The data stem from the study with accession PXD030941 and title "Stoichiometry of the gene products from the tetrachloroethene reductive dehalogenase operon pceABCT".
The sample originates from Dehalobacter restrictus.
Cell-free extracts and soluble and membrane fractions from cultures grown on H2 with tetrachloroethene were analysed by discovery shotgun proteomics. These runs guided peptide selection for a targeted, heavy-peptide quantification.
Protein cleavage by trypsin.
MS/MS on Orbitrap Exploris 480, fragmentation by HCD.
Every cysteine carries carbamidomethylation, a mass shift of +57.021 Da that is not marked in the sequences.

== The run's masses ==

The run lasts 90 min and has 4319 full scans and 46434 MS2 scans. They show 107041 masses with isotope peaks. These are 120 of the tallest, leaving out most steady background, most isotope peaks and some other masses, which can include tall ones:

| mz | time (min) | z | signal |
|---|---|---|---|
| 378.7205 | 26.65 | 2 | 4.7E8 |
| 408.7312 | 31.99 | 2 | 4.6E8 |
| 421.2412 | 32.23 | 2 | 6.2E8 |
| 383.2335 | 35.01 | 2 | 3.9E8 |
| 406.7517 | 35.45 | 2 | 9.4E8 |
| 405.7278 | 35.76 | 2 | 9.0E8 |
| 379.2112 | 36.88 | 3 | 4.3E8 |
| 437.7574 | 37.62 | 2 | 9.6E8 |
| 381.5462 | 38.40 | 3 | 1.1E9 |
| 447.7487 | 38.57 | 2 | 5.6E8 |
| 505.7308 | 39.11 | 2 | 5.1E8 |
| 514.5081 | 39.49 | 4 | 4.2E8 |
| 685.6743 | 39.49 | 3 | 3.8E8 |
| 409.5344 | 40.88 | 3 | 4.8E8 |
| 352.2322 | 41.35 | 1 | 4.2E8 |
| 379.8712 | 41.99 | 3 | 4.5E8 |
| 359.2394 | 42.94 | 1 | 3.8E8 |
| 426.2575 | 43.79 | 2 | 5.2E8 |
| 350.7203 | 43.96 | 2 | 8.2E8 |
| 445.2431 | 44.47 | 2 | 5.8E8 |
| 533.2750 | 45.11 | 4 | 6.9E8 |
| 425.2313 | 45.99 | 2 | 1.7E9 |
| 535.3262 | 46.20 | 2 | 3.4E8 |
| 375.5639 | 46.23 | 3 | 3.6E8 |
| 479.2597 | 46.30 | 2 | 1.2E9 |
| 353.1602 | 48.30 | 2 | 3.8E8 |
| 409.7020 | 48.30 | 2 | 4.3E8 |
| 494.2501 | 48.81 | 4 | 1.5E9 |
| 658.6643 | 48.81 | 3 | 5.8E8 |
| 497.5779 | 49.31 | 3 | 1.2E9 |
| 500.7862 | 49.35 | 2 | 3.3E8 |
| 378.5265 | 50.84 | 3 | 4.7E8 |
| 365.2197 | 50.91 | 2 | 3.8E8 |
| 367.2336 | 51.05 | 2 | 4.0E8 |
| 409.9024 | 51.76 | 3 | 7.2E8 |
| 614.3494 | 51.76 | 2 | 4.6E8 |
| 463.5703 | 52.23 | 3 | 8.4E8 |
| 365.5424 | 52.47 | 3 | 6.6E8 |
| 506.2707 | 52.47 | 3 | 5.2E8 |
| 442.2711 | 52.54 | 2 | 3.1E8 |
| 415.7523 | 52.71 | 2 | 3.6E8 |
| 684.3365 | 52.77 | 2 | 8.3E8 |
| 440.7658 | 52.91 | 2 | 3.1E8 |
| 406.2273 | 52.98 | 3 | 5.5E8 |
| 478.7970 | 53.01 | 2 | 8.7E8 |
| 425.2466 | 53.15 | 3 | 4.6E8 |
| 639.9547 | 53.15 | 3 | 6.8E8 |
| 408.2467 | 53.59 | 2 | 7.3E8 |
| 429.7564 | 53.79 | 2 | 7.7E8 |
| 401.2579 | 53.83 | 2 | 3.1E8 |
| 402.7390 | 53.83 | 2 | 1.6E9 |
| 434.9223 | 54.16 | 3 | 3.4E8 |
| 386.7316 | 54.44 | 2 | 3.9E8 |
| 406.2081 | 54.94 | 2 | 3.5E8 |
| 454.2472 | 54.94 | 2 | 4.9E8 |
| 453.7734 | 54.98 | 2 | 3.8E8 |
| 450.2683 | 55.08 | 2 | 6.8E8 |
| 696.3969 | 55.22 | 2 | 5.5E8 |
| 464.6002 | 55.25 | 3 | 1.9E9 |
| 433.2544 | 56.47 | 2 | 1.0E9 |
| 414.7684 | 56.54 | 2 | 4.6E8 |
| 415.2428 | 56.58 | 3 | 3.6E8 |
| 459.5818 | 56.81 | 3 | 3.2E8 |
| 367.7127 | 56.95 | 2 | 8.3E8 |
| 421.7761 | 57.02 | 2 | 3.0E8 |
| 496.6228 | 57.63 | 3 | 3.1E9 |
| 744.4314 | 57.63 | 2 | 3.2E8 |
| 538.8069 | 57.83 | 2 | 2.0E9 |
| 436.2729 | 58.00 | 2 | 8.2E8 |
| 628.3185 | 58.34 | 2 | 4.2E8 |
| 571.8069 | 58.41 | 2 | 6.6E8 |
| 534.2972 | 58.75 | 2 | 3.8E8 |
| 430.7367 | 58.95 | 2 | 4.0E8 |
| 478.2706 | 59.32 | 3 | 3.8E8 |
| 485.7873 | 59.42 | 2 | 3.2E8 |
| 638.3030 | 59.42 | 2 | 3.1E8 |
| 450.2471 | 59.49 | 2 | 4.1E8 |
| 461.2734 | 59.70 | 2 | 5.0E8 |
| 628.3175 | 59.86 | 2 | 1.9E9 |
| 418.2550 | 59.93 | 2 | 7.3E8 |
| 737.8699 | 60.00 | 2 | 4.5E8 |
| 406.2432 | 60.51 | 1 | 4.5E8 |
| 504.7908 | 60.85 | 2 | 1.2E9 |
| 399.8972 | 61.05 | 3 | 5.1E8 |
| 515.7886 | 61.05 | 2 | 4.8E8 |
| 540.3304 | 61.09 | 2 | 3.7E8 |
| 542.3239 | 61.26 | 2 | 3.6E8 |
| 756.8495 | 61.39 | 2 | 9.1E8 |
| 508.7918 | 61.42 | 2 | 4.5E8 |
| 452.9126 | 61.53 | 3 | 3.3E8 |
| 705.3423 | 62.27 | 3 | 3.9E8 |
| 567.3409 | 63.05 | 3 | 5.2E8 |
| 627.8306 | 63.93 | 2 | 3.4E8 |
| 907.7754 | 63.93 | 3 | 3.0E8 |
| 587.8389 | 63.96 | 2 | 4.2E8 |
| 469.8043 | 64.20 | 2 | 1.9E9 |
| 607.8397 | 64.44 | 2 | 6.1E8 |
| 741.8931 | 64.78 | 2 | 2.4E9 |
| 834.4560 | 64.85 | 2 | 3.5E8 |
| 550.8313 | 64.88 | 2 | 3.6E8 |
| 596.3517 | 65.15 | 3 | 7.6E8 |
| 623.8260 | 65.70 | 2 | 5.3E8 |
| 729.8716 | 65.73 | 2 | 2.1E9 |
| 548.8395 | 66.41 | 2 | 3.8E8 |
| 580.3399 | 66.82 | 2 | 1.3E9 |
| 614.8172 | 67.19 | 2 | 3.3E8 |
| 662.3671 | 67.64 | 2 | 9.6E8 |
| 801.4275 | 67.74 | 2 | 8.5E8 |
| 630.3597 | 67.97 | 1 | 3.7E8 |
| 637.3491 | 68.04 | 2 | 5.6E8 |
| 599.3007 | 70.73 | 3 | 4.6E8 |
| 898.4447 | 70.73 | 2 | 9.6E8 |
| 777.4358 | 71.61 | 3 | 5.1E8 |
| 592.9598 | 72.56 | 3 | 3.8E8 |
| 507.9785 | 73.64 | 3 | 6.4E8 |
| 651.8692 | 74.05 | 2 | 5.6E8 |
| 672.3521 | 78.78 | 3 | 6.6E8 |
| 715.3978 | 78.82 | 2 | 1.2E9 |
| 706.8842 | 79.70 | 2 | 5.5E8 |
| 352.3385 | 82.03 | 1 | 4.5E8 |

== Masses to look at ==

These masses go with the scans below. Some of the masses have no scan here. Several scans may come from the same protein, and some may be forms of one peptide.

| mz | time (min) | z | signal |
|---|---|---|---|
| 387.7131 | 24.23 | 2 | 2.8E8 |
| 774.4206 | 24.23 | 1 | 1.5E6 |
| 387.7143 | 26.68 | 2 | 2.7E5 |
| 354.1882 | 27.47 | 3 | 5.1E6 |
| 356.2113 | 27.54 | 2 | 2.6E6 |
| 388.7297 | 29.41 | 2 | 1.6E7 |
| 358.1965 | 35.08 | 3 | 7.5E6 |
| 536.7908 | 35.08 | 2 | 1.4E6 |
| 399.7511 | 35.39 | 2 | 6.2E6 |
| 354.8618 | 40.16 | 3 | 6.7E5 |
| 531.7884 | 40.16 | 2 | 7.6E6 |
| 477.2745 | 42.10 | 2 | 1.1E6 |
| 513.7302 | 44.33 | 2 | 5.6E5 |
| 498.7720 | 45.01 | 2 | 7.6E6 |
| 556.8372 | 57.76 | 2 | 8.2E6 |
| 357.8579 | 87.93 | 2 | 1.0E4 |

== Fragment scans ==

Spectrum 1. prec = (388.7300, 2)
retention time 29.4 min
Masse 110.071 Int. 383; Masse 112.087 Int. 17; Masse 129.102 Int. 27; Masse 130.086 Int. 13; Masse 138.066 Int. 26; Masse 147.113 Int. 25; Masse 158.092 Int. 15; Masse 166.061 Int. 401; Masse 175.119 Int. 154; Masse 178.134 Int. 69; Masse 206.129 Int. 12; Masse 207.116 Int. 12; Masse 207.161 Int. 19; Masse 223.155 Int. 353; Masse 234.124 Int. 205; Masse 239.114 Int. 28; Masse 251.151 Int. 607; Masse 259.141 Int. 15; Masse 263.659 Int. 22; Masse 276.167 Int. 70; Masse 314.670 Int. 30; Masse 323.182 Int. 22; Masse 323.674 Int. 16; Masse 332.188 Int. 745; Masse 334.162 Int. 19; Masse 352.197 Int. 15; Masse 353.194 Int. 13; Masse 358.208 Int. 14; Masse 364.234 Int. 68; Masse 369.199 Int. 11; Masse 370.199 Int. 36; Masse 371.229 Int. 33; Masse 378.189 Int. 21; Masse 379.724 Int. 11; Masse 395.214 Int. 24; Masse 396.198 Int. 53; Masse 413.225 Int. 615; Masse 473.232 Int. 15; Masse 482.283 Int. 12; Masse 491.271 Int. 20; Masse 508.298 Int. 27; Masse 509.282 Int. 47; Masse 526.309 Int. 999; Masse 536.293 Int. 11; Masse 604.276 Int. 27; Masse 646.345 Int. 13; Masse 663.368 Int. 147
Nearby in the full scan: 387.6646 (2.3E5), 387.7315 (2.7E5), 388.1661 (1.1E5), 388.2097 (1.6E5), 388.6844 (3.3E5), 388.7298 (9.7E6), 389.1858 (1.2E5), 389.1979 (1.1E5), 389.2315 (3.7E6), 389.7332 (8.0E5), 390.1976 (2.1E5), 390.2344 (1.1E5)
Annotated peaks: -
Suggested sequence: no confident match

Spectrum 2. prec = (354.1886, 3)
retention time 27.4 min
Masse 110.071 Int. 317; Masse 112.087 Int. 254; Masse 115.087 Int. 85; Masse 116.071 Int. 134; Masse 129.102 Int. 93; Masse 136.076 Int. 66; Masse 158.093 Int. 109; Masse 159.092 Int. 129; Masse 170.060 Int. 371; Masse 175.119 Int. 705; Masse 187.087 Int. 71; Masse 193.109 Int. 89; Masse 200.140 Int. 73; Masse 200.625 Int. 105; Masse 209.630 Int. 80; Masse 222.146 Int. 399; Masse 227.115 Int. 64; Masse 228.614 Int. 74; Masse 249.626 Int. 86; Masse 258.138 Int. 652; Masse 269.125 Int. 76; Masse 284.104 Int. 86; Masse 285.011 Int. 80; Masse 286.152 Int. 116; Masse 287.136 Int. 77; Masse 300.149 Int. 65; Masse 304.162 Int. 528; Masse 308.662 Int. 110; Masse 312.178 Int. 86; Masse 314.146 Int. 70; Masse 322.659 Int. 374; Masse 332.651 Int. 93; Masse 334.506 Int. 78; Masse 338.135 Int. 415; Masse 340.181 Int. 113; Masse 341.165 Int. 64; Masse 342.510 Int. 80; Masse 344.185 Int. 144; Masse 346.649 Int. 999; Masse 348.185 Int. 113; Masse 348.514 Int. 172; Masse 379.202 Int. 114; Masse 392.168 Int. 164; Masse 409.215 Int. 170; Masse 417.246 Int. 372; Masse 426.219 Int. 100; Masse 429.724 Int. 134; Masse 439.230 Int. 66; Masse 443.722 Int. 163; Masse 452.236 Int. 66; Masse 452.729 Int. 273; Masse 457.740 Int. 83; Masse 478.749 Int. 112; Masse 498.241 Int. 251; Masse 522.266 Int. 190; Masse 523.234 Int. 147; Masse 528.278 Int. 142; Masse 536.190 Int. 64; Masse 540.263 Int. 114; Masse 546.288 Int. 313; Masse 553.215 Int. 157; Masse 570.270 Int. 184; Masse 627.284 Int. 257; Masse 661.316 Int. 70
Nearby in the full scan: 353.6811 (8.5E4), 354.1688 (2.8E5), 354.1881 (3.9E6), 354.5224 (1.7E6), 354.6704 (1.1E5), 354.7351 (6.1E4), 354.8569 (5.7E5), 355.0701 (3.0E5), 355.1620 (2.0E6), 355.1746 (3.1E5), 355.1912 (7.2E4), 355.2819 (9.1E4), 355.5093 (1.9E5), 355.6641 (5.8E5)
Annotated peaks: -
Suggested sequence: no reliable match

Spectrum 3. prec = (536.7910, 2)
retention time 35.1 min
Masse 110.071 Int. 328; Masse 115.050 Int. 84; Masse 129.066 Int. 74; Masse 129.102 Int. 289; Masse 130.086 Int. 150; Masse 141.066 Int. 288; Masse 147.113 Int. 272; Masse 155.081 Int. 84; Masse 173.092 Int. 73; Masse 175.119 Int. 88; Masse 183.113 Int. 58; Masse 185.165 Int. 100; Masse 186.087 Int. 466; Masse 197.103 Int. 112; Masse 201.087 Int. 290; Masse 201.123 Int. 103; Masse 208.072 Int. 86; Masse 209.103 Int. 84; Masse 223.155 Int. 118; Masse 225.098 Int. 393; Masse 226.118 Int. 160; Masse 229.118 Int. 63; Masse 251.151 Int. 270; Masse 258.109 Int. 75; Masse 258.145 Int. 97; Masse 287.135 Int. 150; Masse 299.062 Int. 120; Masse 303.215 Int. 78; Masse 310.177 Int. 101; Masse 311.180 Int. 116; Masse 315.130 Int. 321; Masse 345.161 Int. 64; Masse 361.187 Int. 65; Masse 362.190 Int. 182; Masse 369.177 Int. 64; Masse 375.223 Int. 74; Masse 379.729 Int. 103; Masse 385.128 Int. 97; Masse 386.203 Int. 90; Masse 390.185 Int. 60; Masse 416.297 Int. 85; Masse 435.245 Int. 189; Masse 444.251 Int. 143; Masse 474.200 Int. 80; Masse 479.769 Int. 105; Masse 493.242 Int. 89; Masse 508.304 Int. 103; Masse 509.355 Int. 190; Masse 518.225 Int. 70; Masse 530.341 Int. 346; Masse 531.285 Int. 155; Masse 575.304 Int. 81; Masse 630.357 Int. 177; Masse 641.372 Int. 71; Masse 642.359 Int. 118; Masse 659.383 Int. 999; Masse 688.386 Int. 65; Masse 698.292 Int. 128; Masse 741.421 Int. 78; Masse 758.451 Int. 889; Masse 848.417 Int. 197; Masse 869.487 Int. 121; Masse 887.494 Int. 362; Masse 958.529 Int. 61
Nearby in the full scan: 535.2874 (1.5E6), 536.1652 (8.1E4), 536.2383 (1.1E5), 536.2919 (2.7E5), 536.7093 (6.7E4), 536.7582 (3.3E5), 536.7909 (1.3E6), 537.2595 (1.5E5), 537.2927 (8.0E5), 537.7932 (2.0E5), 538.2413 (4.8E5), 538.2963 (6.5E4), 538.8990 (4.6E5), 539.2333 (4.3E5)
Annotated peaks: 147.113 y1, 303.215 y2, 416.297 y3, 530.341 y4, 659.383 y5, 758.451 y6, 379.729 y6 2+, 887.494 y7, 444.251 y7 2+, 958.529 y8, 479.769 y8 2+, 115.050 b2, 186.087 b3, 315.130 b4, 129.102 y1-H2O, 130.086 y1-NH3, 641.372 y5-H2O, 642.359 y5-NH3, 741.421 y6-NH3, 869.487 y7-H2O, 435.245 y7-H2O 2+, 287.135 a4, 129.066 internal GA, 173.092 internal AE-CO, 201.087 internal AE, 201.123 internal EV-CO, 229.118 internal EV, 258.109 internal GAE
Suggested sequence: GGAEVENLRK (almost certain)
From: Small ribosomal subunit protein uS3 (rpsC, A0A857DEF4)

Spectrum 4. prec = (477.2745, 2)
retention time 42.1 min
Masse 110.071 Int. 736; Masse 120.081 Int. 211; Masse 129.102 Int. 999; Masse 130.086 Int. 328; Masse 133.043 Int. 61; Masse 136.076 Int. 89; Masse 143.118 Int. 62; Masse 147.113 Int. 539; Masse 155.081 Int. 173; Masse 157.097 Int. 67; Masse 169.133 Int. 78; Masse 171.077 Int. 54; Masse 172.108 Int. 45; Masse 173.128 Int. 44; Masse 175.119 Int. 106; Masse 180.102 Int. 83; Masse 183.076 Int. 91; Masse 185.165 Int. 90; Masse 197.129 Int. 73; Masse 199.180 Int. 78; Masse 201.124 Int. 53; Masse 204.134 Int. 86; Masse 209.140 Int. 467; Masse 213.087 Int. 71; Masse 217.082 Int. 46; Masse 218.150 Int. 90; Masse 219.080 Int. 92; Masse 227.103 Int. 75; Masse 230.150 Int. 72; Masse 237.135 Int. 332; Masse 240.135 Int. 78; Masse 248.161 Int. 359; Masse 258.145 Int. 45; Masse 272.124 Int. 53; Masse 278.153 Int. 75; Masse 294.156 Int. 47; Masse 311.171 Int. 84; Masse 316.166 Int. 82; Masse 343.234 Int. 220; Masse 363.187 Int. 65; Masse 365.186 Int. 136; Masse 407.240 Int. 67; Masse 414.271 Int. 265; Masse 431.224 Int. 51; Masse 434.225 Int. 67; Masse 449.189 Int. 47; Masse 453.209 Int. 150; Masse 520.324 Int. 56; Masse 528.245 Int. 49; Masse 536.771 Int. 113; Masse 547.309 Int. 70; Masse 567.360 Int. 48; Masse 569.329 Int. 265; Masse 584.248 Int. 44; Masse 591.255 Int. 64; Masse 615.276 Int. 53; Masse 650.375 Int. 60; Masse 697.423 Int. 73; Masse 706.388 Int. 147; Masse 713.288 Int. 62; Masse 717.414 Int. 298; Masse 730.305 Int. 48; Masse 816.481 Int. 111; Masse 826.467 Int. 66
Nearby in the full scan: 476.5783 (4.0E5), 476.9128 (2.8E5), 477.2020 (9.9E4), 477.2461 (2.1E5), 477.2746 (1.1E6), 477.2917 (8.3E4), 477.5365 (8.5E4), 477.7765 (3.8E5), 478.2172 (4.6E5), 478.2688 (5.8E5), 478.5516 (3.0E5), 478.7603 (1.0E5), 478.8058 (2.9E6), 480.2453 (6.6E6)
Annotated peaks: -
Suggested sequence: no reliable match

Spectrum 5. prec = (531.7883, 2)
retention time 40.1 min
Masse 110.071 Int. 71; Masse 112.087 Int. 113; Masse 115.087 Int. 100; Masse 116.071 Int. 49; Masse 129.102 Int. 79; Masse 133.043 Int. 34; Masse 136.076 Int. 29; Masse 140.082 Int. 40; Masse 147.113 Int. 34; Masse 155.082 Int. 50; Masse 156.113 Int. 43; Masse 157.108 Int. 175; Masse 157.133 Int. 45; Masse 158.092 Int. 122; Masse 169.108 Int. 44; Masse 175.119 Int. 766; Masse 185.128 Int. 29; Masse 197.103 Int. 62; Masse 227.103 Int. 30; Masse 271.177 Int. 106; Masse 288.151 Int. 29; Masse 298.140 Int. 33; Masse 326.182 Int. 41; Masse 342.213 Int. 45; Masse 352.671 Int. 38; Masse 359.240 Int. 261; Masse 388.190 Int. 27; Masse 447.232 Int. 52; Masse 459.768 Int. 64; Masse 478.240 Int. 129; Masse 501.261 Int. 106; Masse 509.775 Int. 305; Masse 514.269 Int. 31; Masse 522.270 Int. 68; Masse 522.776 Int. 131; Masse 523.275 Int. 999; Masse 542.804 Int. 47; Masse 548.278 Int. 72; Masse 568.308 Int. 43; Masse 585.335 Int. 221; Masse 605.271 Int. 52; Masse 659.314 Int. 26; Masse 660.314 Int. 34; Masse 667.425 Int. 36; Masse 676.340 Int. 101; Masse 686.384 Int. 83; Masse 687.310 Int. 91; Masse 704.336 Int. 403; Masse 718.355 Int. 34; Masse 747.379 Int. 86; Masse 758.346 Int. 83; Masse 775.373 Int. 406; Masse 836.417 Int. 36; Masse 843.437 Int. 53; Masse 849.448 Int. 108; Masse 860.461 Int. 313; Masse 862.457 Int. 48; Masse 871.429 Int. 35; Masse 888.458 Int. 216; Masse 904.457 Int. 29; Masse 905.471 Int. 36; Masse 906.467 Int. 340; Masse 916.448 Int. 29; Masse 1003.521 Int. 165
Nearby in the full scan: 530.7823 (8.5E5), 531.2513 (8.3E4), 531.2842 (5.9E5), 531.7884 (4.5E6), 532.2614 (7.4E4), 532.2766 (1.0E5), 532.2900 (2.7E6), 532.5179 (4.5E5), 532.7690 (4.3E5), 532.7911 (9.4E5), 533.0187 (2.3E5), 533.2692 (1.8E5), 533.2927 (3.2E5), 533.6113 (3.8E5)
Annotated peaks: 175.119 y1, 359.240 y3, 585.335 y5, 686.384 y6, 849.448 y7, 906.467 y8, 478.240 b4, 288.151 b5 2+, 704.336 b6, 352.671 b6 2+, 775.373 b7, 388.190 b7 2+, 888.458 b8, 157.108 y1-H2O, 158.092 y1-NH3, 271.177 y2-NH3, 342.213 y3-NH3, 568.308 y5-NH3, 197.103 b2-NH3, 687.310 b6-NH3, 758.346 b7-NH3, 871.429 b8-NH3, 676.340 a6, 747.379 a7, 860.461 a8, 523.275 p-NH3 2+, 157.133 internal AI-CO, 185.128 internal AI, 227.103 internal PE, 298.140 internal PEA, 112.087 R-NH3 immonium, 136.076 Y immonium
Suggested sequence: RGYTPEAIR (almost certain)

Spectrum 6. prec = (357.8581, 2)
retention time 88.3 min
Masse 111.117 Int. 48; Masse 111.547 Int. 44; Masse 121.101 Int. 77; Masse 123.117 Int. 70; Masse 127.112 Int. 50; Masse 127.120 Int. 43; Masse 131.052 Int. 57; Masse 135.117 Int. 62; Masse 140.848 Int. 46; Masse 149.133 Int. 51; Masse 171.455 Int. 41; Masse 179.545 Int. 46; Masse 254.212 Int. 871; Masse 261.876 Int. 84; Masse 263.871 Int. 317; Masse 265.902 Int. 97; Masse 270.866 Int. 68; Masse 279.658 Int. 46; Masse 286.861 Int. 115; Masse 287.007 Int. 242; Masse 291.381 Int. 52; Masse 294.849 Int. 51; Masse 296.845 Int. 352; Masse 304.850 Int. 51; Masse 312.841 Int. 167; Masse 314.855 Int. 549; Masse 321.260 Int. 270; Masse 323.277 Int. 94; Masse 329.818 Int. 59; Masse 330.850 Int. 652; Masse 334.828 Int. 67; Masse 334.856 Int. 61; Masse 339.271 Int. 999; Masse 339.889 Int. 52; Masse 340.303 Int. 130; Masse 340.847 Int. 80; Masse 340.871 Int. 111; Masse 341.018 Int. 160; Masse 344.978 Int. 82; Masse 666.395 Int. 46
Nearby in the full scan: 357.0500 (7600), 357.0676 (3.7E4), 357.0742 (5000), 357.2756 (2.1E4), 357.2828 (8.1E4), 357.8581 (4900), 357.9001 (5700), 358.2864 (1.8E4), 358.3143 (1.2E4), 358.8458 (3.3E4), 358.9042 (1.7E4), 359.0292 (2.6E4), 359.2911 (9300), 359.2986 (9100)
Annotated peaks: -
Suggested sequence: no peptide assigned

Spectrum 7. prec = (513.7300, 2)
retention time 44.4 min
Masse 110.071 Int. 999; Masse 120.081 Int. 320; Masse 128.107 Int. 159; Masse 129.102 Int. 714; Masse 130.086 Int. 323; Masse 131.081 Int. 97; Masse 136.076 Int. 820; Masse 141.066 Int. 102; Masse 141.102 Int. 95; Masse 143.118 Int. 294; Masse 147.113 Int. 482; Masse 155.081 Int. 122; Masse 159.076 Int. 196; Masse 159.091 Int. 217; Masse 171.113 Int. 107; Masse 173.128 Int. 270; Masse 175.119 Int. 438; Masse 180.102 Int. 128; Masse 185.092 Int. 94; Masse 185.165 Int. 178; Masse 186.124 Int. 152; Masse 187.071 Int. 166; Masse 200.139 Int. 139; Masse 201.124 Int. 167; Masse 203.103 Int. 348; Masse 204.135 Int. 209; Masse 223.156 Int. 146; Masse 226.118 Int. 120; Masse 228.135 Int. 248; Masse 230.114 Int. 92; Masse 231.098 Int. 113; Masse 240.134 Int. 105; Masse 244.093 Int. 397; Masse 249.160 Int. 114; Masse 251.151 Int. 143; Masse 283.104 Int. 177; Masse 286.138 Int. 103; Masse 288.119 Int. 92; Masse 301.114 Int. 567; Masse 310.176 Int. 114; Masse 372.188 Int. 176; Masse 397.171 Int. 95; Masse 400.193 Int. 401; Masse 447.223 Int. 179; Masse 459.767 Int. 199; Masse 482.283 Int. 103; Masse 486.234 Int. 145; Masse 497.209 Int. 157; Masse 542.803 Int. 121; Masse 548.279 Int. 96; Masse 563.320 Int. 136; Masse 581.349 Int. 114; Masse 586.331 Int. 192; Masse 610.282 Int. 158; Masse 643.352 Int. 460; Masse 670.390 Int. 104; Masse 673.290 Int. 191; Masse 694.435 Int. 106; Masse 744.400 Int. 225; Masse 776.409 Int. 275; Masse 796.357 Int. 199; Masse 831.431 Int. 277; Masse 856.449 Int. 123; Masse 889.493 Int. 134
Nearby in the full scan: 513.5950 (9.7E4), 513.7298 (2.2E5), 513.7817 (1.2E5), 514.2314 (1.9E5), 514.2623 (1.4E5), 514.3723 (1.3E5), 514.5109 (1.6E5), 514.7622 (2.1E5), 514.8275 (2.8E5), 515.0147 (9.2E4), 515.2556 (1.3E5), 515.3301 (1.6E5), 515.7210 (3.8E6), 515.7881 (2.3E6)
Annotated peaks: 147.113 y1, 204.135 y2, 447.223 y4, 610.282 y5, 796.357 y6, 231.098 b2, 129.102 y1-H2O, 130.086 y1-NH3, 186.124 y2-H2O, 203.103 a2, 283.104 internal NEG-H2O, 301.114 internal NEG, 136.076 Y immonium, 159.091 W immonium
Suggested sequence: TEWYNEGK (almost certain)
From: Small ribosomal subunit protein uS3 (rpsC, A0A857DEF4)

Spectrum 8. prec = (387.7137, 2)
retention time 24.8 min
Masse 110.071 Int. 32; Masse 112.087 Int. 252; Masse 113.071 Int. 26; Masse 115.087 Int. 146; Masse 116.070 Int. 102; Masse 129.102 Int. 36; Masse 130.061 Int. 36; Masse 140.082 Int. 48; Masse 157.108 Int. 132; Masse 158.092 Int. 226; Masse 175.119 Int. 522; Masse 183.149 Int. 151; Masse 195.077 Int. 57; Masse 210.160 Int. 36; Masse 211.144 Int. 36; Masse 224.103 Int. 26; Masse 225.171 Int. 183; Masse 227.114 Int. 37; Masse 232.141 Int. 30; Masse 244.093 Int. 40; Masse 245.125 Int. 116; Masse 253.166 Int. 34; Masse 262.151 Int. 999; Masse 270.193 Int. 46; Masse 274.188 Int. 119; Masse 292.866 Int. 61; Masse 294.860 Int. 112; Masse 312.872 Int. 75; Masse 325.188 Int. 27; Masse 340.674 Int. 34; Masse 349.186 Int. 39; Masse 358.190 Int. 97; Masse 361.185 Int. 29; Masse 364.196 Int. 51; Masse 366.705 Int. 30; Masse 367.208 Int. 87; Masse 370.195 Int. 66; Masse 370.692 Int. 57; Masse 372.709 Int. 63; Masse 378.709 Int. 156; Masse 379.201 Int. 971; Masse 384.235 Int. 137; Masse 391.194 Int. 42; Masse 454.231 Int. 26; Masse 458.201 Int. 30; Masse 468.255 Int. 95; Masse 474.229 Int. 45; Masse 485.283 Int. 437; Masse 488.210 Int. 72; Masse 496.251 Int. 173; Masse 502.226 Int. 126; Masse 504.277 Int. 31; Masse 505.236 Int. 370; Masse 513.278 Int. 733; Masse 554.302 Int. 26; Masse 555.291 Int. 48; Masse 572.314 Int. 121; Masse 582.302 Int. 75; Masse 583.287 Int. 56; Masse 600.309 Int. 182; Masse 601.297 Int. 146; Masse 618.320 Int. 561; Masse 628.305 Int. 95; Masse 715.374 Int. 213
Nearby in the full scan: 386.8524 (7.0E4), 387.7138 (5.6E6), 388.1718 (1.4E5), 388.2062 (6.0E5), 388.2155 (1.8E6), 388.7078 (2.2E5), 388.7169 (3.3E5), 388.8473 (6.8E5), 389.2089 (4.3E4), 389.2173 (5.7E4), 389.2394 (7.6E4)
Annotated peaks: 175.119 y1, 262.151 y2, 505.236 y5, 618.320 y6, 270.193 b2, 513.278 b5, 600.309 b6, 157.108 y1-H2O, 158.092 y1-NH3, 245.125 y2-NH3, 488.210 y5-NH3, 601.297 y6-NH3, 253.166 b2-NH3, 496.251 b5-NH3, 582.302 b6-H2O, 583.287 b6-NH3, 485.283 a5, 572.314 a6, 378.709 p-H2O 2+, 379.201 p-NH3 2+, 244.093 internal AGD, 112.087 R-NH3 immonium
Suggested sequence: RLAGDSR (highly likely)
From: N-acetylmuramoyl-L-alanine amidase (GQ588_03590, A0A857DHL1)

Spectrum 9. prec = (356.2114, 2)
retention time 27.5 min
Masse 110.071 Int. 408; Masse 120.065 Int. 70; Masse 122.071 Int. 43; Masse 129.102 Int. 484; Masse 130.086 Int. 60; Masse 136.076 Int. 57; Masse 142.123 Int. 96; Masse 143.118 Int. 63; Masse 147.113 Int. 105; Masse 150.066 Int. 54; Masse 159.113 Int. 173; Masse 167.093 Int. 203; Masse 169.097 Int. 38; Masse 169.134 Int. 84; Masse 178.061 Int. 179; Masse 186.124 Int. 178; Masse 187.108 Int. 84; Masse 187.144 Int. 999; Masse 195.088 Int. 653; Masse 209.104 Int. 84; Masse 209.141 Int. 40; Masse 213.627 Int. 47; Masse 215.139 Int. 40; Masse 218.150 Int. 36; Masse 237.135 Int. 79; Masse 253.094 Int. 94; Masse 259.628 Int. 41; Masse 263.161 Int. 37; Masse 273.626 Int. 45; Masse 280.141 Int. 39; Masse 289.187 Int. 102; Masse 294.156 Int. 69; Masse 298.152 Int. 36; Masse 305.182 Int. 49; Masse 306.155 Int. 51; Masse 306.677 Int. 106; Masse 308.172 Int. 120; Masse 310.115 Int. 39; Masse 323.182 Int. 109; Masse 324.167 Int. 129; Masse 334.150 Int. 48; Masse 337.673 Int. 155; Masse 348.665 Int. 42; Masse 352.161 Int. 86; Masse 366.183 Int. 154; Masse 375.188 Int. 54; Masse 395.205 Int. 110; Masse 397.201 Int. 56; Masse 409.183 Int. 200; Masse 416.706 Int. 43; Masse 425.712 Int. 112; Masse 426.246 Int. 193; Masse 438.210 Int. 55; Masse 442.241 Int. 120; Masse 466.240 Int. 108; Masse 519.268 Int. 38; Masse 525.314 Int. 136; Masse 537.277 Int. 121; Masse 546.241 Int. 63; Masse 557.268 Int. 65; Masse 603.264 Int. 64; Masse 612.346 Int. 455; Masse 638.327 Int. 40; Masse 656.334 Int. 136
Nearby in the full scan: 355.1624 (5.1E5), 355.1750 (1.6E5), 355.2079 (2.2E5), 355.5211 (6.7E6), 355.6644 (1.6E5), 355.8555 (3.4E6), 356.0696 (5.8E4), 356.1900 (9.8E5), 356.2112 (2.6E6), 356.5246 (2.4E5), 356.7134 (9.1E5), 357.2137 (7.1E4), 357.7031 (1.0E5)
Annotated peaks: 147.113 y1, 218.150 y2, 289.187 y3, 426.246 y4, 213.627 y4 2+, 525.314 y5, 263.161 y5 2+, 612.346 y6, 306.677 y6 2+, 187.108 b2, 129.102 y1-H2O, 130.086 y1-NH3, 169.097 b2-H2O, 159.113 a2, 280.141 internal HAA, 306.155 internal SVH-H2O, 308.172 internal VHA, 324.167 internal SVH, 395.205 internal SVHA, 110.071 H immonium
Suggested sequence: VSVHAAK (almost certain)
From: Small ribosomal subunit protein uS3 (rpsC, A0A857DEF4)

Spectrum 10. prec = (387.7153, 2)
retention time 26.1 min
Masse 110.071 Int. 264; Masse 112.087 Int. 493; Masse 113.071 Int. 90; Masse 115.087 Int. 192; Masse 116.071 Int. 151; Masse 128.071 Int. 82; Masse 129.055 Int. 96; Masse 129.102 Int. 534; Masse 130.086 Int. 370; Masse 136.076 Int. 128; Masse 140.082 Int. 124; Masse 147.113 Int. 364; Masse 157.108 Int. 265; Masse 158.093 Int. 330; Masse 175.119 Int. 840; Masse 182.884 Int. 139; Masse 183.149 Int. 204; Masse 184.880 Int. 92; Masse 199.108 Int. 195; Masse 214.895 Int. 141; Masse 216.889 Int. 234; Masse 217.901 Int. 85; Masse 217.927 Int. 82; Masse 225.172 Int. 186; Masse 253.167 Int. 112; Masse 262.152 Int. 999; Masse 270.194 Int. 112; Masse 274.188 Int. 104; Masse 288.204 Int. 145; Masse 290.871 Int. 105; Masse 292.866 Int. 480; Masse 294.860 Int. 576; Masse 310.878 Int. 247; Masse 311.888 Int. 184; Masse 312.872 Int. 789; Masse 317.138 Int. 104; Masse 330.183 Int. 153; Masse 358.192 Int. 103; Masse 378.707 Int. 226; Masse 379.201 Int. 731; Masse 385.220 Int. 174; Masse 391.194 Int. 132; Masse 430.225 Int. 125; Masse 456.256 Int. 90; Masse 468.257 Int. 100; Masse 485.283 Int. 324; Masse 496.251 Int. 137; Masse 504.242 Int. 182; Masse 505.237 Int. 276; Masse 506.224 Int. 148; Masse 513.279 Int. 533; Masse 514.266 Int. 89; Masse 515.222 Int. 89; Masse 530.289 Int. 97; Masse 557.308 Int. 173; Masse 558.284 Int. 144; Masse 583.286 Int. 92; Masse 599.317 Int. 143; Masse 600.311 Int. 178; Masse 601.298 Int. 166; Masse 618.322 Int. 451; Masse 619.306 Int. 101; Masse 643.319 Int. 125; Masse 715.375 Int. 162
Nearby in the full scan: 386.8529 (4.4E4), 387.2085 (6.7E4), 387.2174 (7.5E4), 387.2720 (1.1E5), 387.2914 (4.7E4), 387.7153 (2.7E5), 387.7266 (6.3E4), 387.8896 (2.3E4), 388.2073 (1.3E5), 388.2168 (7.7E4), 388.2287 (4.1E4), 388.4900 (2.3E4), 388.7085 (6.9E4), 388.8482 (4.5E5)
Same precursor as scan 8. Shared peaks include that scan's b2, b5, b6, y1, y2, y5 and y6.
Annotated peaks: 175.119 y1, 262.152 y2, 505.237 y5, 618.322 y6, 270.194 b2, 513.279 b5, 600.311 b6, 157.108 y1-H2O, 158.093 y1-NH3, 601.298 y6-NH3, 253.167 b2-NH3, 496.251 b5-NH3, 583.286 b6-NH3, 485.283 a5, 378.707 p-H2O 2+, 379.201 p-NH3 2+, 112.087 R-NH3 immonium
Suggested sequence: RLAGDSR (highly likely)
From: N-acetylmuramoyl-L-alanine amidase (GQ588_03590, A0A857DHL1)

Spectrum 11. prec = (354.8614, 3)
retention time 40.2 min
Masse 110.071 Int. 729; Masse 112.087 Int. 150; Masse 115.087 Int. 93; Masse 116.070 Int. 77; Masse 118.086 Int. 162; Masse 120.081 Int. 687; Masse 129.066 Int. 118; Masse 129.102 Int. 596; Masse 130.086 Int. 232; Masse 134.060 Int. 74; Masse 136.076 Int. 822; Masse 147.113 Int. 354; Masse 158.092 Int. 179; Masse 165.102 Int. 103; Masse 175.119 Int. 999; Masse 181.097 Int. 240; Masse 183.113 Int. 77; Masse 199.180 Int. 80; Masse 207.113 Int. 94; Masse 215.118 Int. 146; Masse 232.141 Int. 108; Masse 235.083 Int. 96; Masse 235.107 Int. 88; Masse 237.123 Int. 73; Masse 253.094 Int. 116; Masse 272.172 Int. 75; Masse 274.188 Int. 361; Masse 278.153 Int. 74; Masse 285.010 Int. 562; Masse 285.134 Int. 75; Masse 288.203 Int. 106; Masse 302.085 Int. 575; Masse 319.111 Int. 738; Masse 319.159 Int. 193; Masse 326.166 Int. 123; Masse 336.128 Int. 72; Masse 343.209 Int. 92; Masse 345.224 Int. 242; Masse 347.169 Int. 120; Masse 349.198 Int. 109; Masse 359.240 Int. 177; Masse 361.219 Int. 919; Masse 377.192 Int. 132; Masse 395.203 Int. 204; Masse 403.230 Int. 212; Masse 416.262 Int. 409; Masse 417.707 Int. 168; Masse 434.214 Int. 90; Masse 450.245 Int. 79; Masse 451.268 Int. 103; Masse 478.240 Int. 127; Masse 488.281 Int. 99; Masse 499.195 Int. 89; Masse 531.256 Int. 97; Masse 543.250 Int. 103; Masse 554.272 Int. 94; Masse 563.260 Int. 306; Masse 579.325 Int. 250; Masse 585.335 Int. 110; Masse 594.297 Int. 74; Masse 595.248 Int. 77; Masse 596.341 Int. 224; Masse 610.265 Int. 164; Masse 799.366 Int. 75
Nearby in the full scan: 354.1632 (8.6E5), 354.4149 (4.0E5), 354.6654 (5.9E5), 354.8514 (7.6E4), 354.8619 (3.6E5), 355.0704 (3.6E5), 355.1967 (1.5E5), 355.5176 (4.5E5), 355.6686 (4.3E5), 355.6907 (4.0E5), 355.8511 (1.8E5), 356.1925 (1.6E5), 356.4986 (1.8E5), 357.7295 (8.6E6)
Same neutral mass as scan 5, in a different charge state and at about the same time. The peaks in common include scan 5's b4, y1, y3 and y5.
Annotated peaks: 175.119 y1, 288.203 y2, 359.240 y3, 488.281 y4, 585.335 y5, 377.192 b3, 478.240 b4, 158.092 y1-NH3, 349.198 a3, 450.245 a4, 112.087 R-NH3 immonium, 136.076 Y immonium
Suggested sequence: RGYTPEAIR (almost certain)

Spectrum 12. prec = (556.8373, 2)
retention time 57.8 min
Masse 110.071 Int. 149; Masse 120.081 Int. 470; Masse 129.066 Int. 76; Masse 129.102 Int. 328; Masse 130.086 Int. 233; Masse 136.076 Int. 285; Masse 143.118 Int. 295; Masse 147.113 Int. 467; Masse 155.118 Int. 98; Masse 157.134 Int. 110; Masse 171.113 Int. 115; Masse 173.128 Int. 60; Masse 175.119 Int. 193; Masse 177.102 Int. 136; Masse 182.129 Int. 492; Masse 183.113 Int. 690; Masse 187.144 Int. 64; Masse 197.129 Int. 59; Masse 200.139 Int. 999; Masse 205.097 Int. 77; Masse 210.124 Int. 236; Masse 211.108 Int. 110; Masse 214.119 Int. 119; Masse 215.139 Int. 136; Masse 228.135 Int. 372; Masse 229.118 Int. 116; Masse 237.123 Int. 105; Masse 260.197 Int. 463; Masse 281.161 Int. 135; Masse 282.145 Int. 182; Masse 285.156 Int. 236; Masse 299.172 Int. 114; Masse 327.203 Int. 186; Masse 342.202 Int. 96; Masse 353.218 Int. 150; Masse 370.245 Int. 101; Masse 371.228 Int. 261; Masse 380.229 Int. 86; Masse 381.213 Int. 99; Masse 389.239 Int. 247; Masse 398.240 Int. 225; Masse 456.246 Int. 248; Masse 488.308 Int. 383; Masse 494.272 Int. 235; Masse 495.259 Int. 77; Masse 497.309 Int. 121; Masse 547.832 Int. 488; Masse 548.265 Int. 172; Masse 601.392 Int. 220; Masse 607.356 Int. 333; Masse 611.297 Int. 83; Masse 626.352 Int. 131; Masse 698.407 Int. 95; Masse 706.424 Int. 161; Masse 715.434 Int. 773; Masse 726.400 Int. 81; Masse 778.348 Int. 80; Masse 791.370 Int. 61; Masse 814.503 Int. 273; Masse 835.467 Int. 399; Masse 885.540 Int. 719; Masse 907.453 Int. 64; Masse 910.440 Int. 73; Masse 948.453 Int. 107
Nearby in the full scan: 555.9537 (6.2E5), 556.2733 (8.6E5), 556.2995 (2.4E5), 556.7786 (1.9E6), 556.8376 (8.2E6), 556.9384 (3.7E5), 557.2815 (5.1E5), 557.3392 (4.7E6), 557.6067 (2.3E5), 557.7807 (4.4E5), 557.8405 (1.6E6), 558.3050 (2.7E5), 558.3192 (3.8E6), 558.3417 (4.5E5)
Annotated peaks: 147.113 y1, 260.197 y2, 389.239 y3, 488.308 y4, 601.392 y5, 715.434 y6, 814.503 y7, 885.540 y8, 228.135 b2, 299.172 b3, 398.240 b4, 129.102 y1-H2O, 130.086 y1-NH3, 371.228 y3-H2O, 698.407 y6-NH3, 210.124 b2-H2O, 211.108 b2-NH3, 281.161 b3-H2O, 282.145 b3-NH3, 380.229 b4-H2O, 381.213 b4-NH3, 494.272 b5-H2O, 495.259 b5-NH3, 607.356 b6-H2O, 706.424 b7-H2O, 835.467 b8-H2O, 200.139 a2, 370.245 a4, 547.832 p-H2O 2+, 143.118 internal VA-CO, 171.113 internal VA, 214.119 internal VN, 229.118 internal VE, 285.156 internal AVN, 327.203 internal VNI, 342.202 internal IVE, 456.246 internal NIVE
Suggested sequence: QVAVNIVEIK (almost certain)
From: Small ribosomal subunit protein uS3 (rpsC, A0A857DEF4)

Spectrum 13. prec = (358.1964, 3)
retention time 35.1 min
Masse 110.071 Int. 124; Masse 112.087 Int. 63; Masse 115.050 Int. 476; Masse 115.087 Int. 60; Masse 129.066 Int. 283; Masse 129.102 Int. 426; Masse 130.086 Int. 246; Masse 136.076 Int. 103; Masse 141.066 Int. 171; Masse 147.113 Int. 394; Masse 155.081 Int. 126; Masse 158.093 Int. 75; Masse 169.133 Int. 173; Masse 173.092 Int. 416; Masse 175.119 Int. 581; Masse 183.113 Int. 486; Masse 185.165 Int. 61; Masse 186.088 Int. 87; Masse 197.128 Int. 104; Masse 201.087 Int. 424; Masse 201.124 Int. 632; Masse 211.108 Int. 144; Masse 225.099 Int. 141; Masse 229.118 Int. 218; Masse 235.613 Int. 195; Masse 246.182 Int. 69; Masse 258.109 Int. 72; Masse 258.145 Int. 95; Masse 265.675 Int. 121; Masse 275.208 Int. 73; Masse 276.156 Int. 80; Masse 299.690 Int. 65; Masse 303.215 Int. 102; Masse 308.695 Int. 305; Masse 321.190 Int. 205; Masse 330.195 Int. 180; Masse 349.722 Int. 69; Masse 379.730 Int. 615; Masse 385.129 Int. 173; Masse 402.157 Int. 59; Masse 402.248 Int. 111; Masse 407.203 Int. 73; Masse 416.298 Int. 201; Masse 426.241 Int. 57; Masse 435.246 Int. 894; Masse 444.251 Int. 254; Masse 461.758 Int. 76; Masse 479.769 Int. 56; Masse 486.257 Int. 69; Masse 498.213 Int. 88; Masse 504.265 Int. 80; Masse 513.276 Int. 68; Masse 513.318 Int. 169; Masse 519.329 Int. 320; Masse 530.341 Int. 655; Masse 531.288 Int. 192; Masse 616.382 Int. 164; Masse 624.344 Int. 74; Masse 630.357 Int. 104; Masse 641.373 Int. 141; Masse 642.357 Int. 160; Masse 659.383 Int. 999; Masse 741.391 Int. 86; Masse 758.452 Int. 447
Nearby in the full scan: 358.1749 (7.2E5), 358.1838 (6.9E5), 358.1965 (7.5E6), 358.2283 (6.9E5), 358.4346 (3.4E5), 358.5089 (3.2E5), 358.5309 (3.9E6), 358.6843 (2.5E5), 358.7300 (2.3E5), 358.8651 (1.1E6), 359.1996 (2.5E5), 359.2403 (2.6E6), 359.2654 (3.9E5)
Same neutral mass as scan 3, at another charge and at about the same time. Shared peaks include scan 3's y2, y3, y4, y5, y6, y6 2+, y7 2+ and y8 2+.
Annotated peaks: 147.113 y1, 303.215 y2, 416.298 y3, 530.341 y4, 265.675 y4 2+, 659.383 y5, 330.195 y5 2+, 758.452 y6, 379.730 y6 2+, 444.251 y7 2+, 479.769 y8 2+, 115.050 b2, 186.088 b3, 129.102 y1-H2O, 130.086 y1-NH3, 513.318 y4-NH3, 641.373 y5-H2O, 642.357 y5-NH3, 321.190 y5-H2O 2+, 435.246 y7-H2O 2+, 158.093 a3, 129.066 internal GA, 173.092 internal AE-CO, 201.087 internal AE, 201.124 internal EV-CO, 211.108 internal EV-H2O, 229.118 internal EV, 258.109 internal GAE, 513.276 internal ENLR, 112.087 R-NH3 immonium
Suggested sequence: GGAEVENLRK (almost certain)
From: Small ribosomal subunit protein uS3 (rpsC, A0A857DEF4)

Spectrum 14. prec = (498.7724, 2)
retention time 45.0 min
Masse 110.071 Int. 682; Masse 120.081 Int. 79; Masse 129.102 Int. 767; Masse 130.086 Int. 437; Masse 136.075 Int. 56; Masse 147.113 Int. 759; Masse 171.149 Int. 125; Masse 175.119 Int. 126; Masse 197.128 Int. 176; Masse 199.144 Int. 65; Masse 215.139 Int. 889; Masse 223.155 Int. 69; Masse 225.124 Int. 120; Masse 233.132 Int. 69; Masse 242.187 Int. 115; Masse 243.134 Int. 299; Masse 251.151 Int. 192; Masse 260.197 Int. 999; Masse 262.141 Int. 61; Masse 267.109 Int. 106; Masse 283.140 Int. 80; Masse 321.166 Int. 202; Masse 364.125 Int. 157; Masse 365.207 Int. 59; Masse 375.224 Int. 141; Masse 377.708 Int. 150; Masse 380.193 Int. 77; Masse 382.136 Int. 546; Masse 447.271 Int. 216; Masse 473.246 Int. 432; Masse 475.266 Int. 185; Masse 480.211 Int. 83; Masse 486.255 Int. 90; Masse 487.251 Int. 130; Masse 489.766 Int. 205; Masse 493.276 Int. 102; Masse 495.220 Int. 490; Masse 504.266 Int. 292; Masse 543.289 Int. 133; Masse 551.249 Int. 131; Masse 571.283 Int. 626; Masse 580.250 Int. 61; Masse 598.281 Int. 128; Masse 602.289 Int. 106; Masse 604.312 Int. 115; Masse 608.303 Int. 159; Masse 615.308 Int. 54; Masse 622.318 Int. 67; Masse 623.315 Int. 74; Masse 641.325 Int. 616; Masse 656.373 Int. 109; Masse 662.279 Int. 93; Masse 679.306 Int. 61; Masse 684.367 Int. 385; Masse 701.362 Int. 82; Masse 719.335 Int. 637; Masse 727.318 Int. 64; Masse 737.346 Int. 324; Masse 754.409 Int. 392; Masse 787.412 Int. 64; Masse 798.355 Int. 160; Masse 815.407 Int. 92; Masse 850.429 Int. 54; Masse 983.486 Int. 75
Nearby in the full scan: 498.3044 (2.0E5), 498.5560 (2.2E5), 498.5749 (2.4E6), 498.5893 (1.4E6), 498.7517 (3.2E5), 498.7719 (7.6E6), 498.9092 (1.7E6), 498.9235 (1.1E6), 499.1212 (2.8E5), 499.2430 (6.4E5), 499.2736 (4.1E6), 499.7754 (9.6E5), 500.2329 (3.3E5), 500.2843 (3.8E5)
Annotated peaks: 147.113 y1, 260.197 y2, 375.224 y3, 504.266 y4, 641.325 y5, 321.166 y5 2+, 754.409 y6, 377.708 y6 2+, 243.134 b2, 493.276 b4, 622.318 b5, 737.346 b6, 850.429 b7, 129.102 y1-H2O, 130.086 y1-NH3, 242.187 y2-H2O, 486.255 y4-H2O, 623.315 y5-H2O, 225.124 b2-H2O, 475.266 b4-H2O, 604.312 b5-H2O, 719.335 b6-H2O, 215.139 a2, 489.766 p-H2O 2+, 223.155 internal LH-CO, 251.151 internal LH, 267.109 internal HE, 364.125 internal HED-H2O, 380.193 internal LHE, 382.136 internal HED, 495.220 internal LHED, 110.071 H immonium
Suggested sequence: ELLHEDLK (almost certain)
From: Small ribosomal subunit protein uS3 (rpsC, A0A857DEF4)
Probable second peptide in the scan: VRDAEIMQAAM(+15.99)DK, 3+, precursor 498.57. Ions: 262.141 y2, 480.211 y4, 551.249 y5, 571.283 b5, 679.306 y6, 684.367 b6, 815.407 b7

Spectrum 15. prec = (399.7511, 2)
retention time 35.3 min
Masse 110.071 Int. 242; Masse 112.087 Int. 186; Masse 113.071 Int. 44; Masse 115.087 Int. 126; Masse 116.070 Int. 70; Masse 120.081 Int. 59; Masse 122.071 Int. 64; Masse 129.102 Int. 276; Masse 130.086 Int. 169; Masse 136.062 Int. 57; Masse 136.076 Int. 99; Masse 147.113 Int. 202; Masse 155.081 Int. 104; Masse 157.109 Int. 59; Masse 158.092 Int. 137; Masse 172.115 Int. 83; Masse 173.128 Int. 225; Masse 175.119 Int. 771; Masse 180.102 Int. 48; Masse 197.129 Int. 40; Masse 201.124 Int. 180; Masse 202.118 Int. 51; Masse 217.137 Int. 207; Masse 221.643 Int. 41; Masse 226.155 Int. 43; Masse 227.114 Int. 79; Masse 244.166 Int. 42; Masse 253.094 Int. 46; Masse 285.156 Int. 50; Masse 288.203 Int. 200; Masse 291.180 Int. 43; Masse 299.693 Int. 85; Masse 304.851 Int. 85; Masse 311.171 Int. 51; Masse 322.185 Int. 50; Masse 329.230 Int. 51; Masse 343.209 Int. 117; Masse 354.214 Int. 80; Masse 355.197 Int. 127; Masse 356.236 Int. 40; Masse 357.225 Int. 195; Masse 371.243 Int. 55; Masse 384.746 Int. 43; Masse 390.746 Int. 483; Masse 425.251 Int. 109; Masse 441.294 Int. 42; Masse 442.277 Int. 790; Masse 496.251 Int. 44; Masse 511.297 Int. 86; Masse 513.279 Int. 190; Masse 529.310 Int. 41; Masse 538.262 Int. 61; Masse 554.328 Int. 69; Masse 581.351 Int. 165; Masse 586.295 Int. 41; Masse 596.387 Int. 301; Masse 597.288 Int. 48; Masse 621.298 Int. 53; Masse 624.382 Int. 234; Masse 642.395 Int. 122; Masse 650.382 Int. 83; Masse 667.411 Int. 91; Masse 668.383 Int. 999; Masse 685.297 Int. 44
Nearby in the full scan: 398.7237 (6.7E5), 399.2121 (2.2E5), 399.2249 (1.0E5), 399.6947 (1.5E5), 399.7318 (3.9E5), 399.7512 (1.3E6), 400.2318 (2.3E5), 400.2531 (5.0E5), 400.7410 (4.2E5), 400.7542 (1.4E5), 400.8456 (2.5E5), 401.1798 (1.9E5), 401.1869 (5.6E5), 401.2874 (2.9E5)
Annotated peaks: 175.119 y1, 288.203 y2, 442.277 y4, 221.643 y4 2+, 299.693 y5 2+, 343.209 y6 2+, 201.124 b2, 357.225 b3, 511.297 b5, 624.382 b6, 157.109 y1-H2O, 158.092 y1-NH3, 425.251 y4-NH3, 581.351 y5-NH3, 291.180 y5-NH3 2+, 668.383 y6-NH3, 173.128 a2, 329.230 a3, 596.387 a6, 390.746 p-H2O 2+, 155.081 internal PG, 112.087 R-NH3 immonium
Suggested sequence: ISRPGLR (about even)

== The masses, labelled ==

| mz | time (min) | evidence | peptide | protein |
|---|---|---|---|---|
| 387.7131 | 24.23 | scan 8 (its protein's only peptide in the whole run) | RLAGDSR | N-acetylmuramoyl-L-alanine amidase (A0A857DHL1) (rests on one peptide) |
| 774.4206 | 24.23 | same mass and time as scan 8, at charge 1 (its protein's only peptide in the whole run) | RLAGDSR | N-acetylmuramoyl-L-alanine amidase (A0A857DHL1) (rests on one peptide) |
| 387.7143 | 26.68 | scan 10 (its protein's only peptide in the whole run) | RLAGDSR | N-acetylmuramoyl-L-alanine amidase (A0A857DHL1) (rests on one peptide) |
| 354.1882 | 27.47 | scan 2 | unlabelled | - |
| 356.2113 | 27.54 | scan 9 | VSVHAAK | rpsC |
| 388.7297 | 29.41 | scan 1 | unlabelled | - |
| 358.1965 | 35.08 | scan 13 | GGAEVENLRK | rpsC |
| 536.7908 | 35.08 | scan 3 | GGAEVENLRK | rpsC |
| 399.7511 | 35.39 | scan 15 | ISRPGLR (only a guess) | - |
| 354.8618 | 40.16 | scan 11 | RGYTPEAIR | - |
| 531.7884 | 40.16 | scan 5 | RGYTPEAIR | - |
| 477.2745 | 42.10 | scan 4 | unlabelled | - |
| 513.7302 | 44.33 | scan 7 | TEWYNEGK | rpsC |
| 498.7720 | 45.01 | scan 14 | ELLHEDLK | rpsC |
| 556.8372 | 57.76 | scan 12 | QVAVNIVEIK | rpsC |
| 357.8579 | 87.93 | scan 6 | unlabelled | - |

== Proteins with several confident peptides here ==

- Scans 3, 7, 9, 12, 13 and 14: 5 peptides of Small ribosomal subunit protein uS3 (rpsC, A0A857DEF4). These scans cover residues 30-37, 65-71, 79-88, 97-106 and 164-171 of its 219 residues.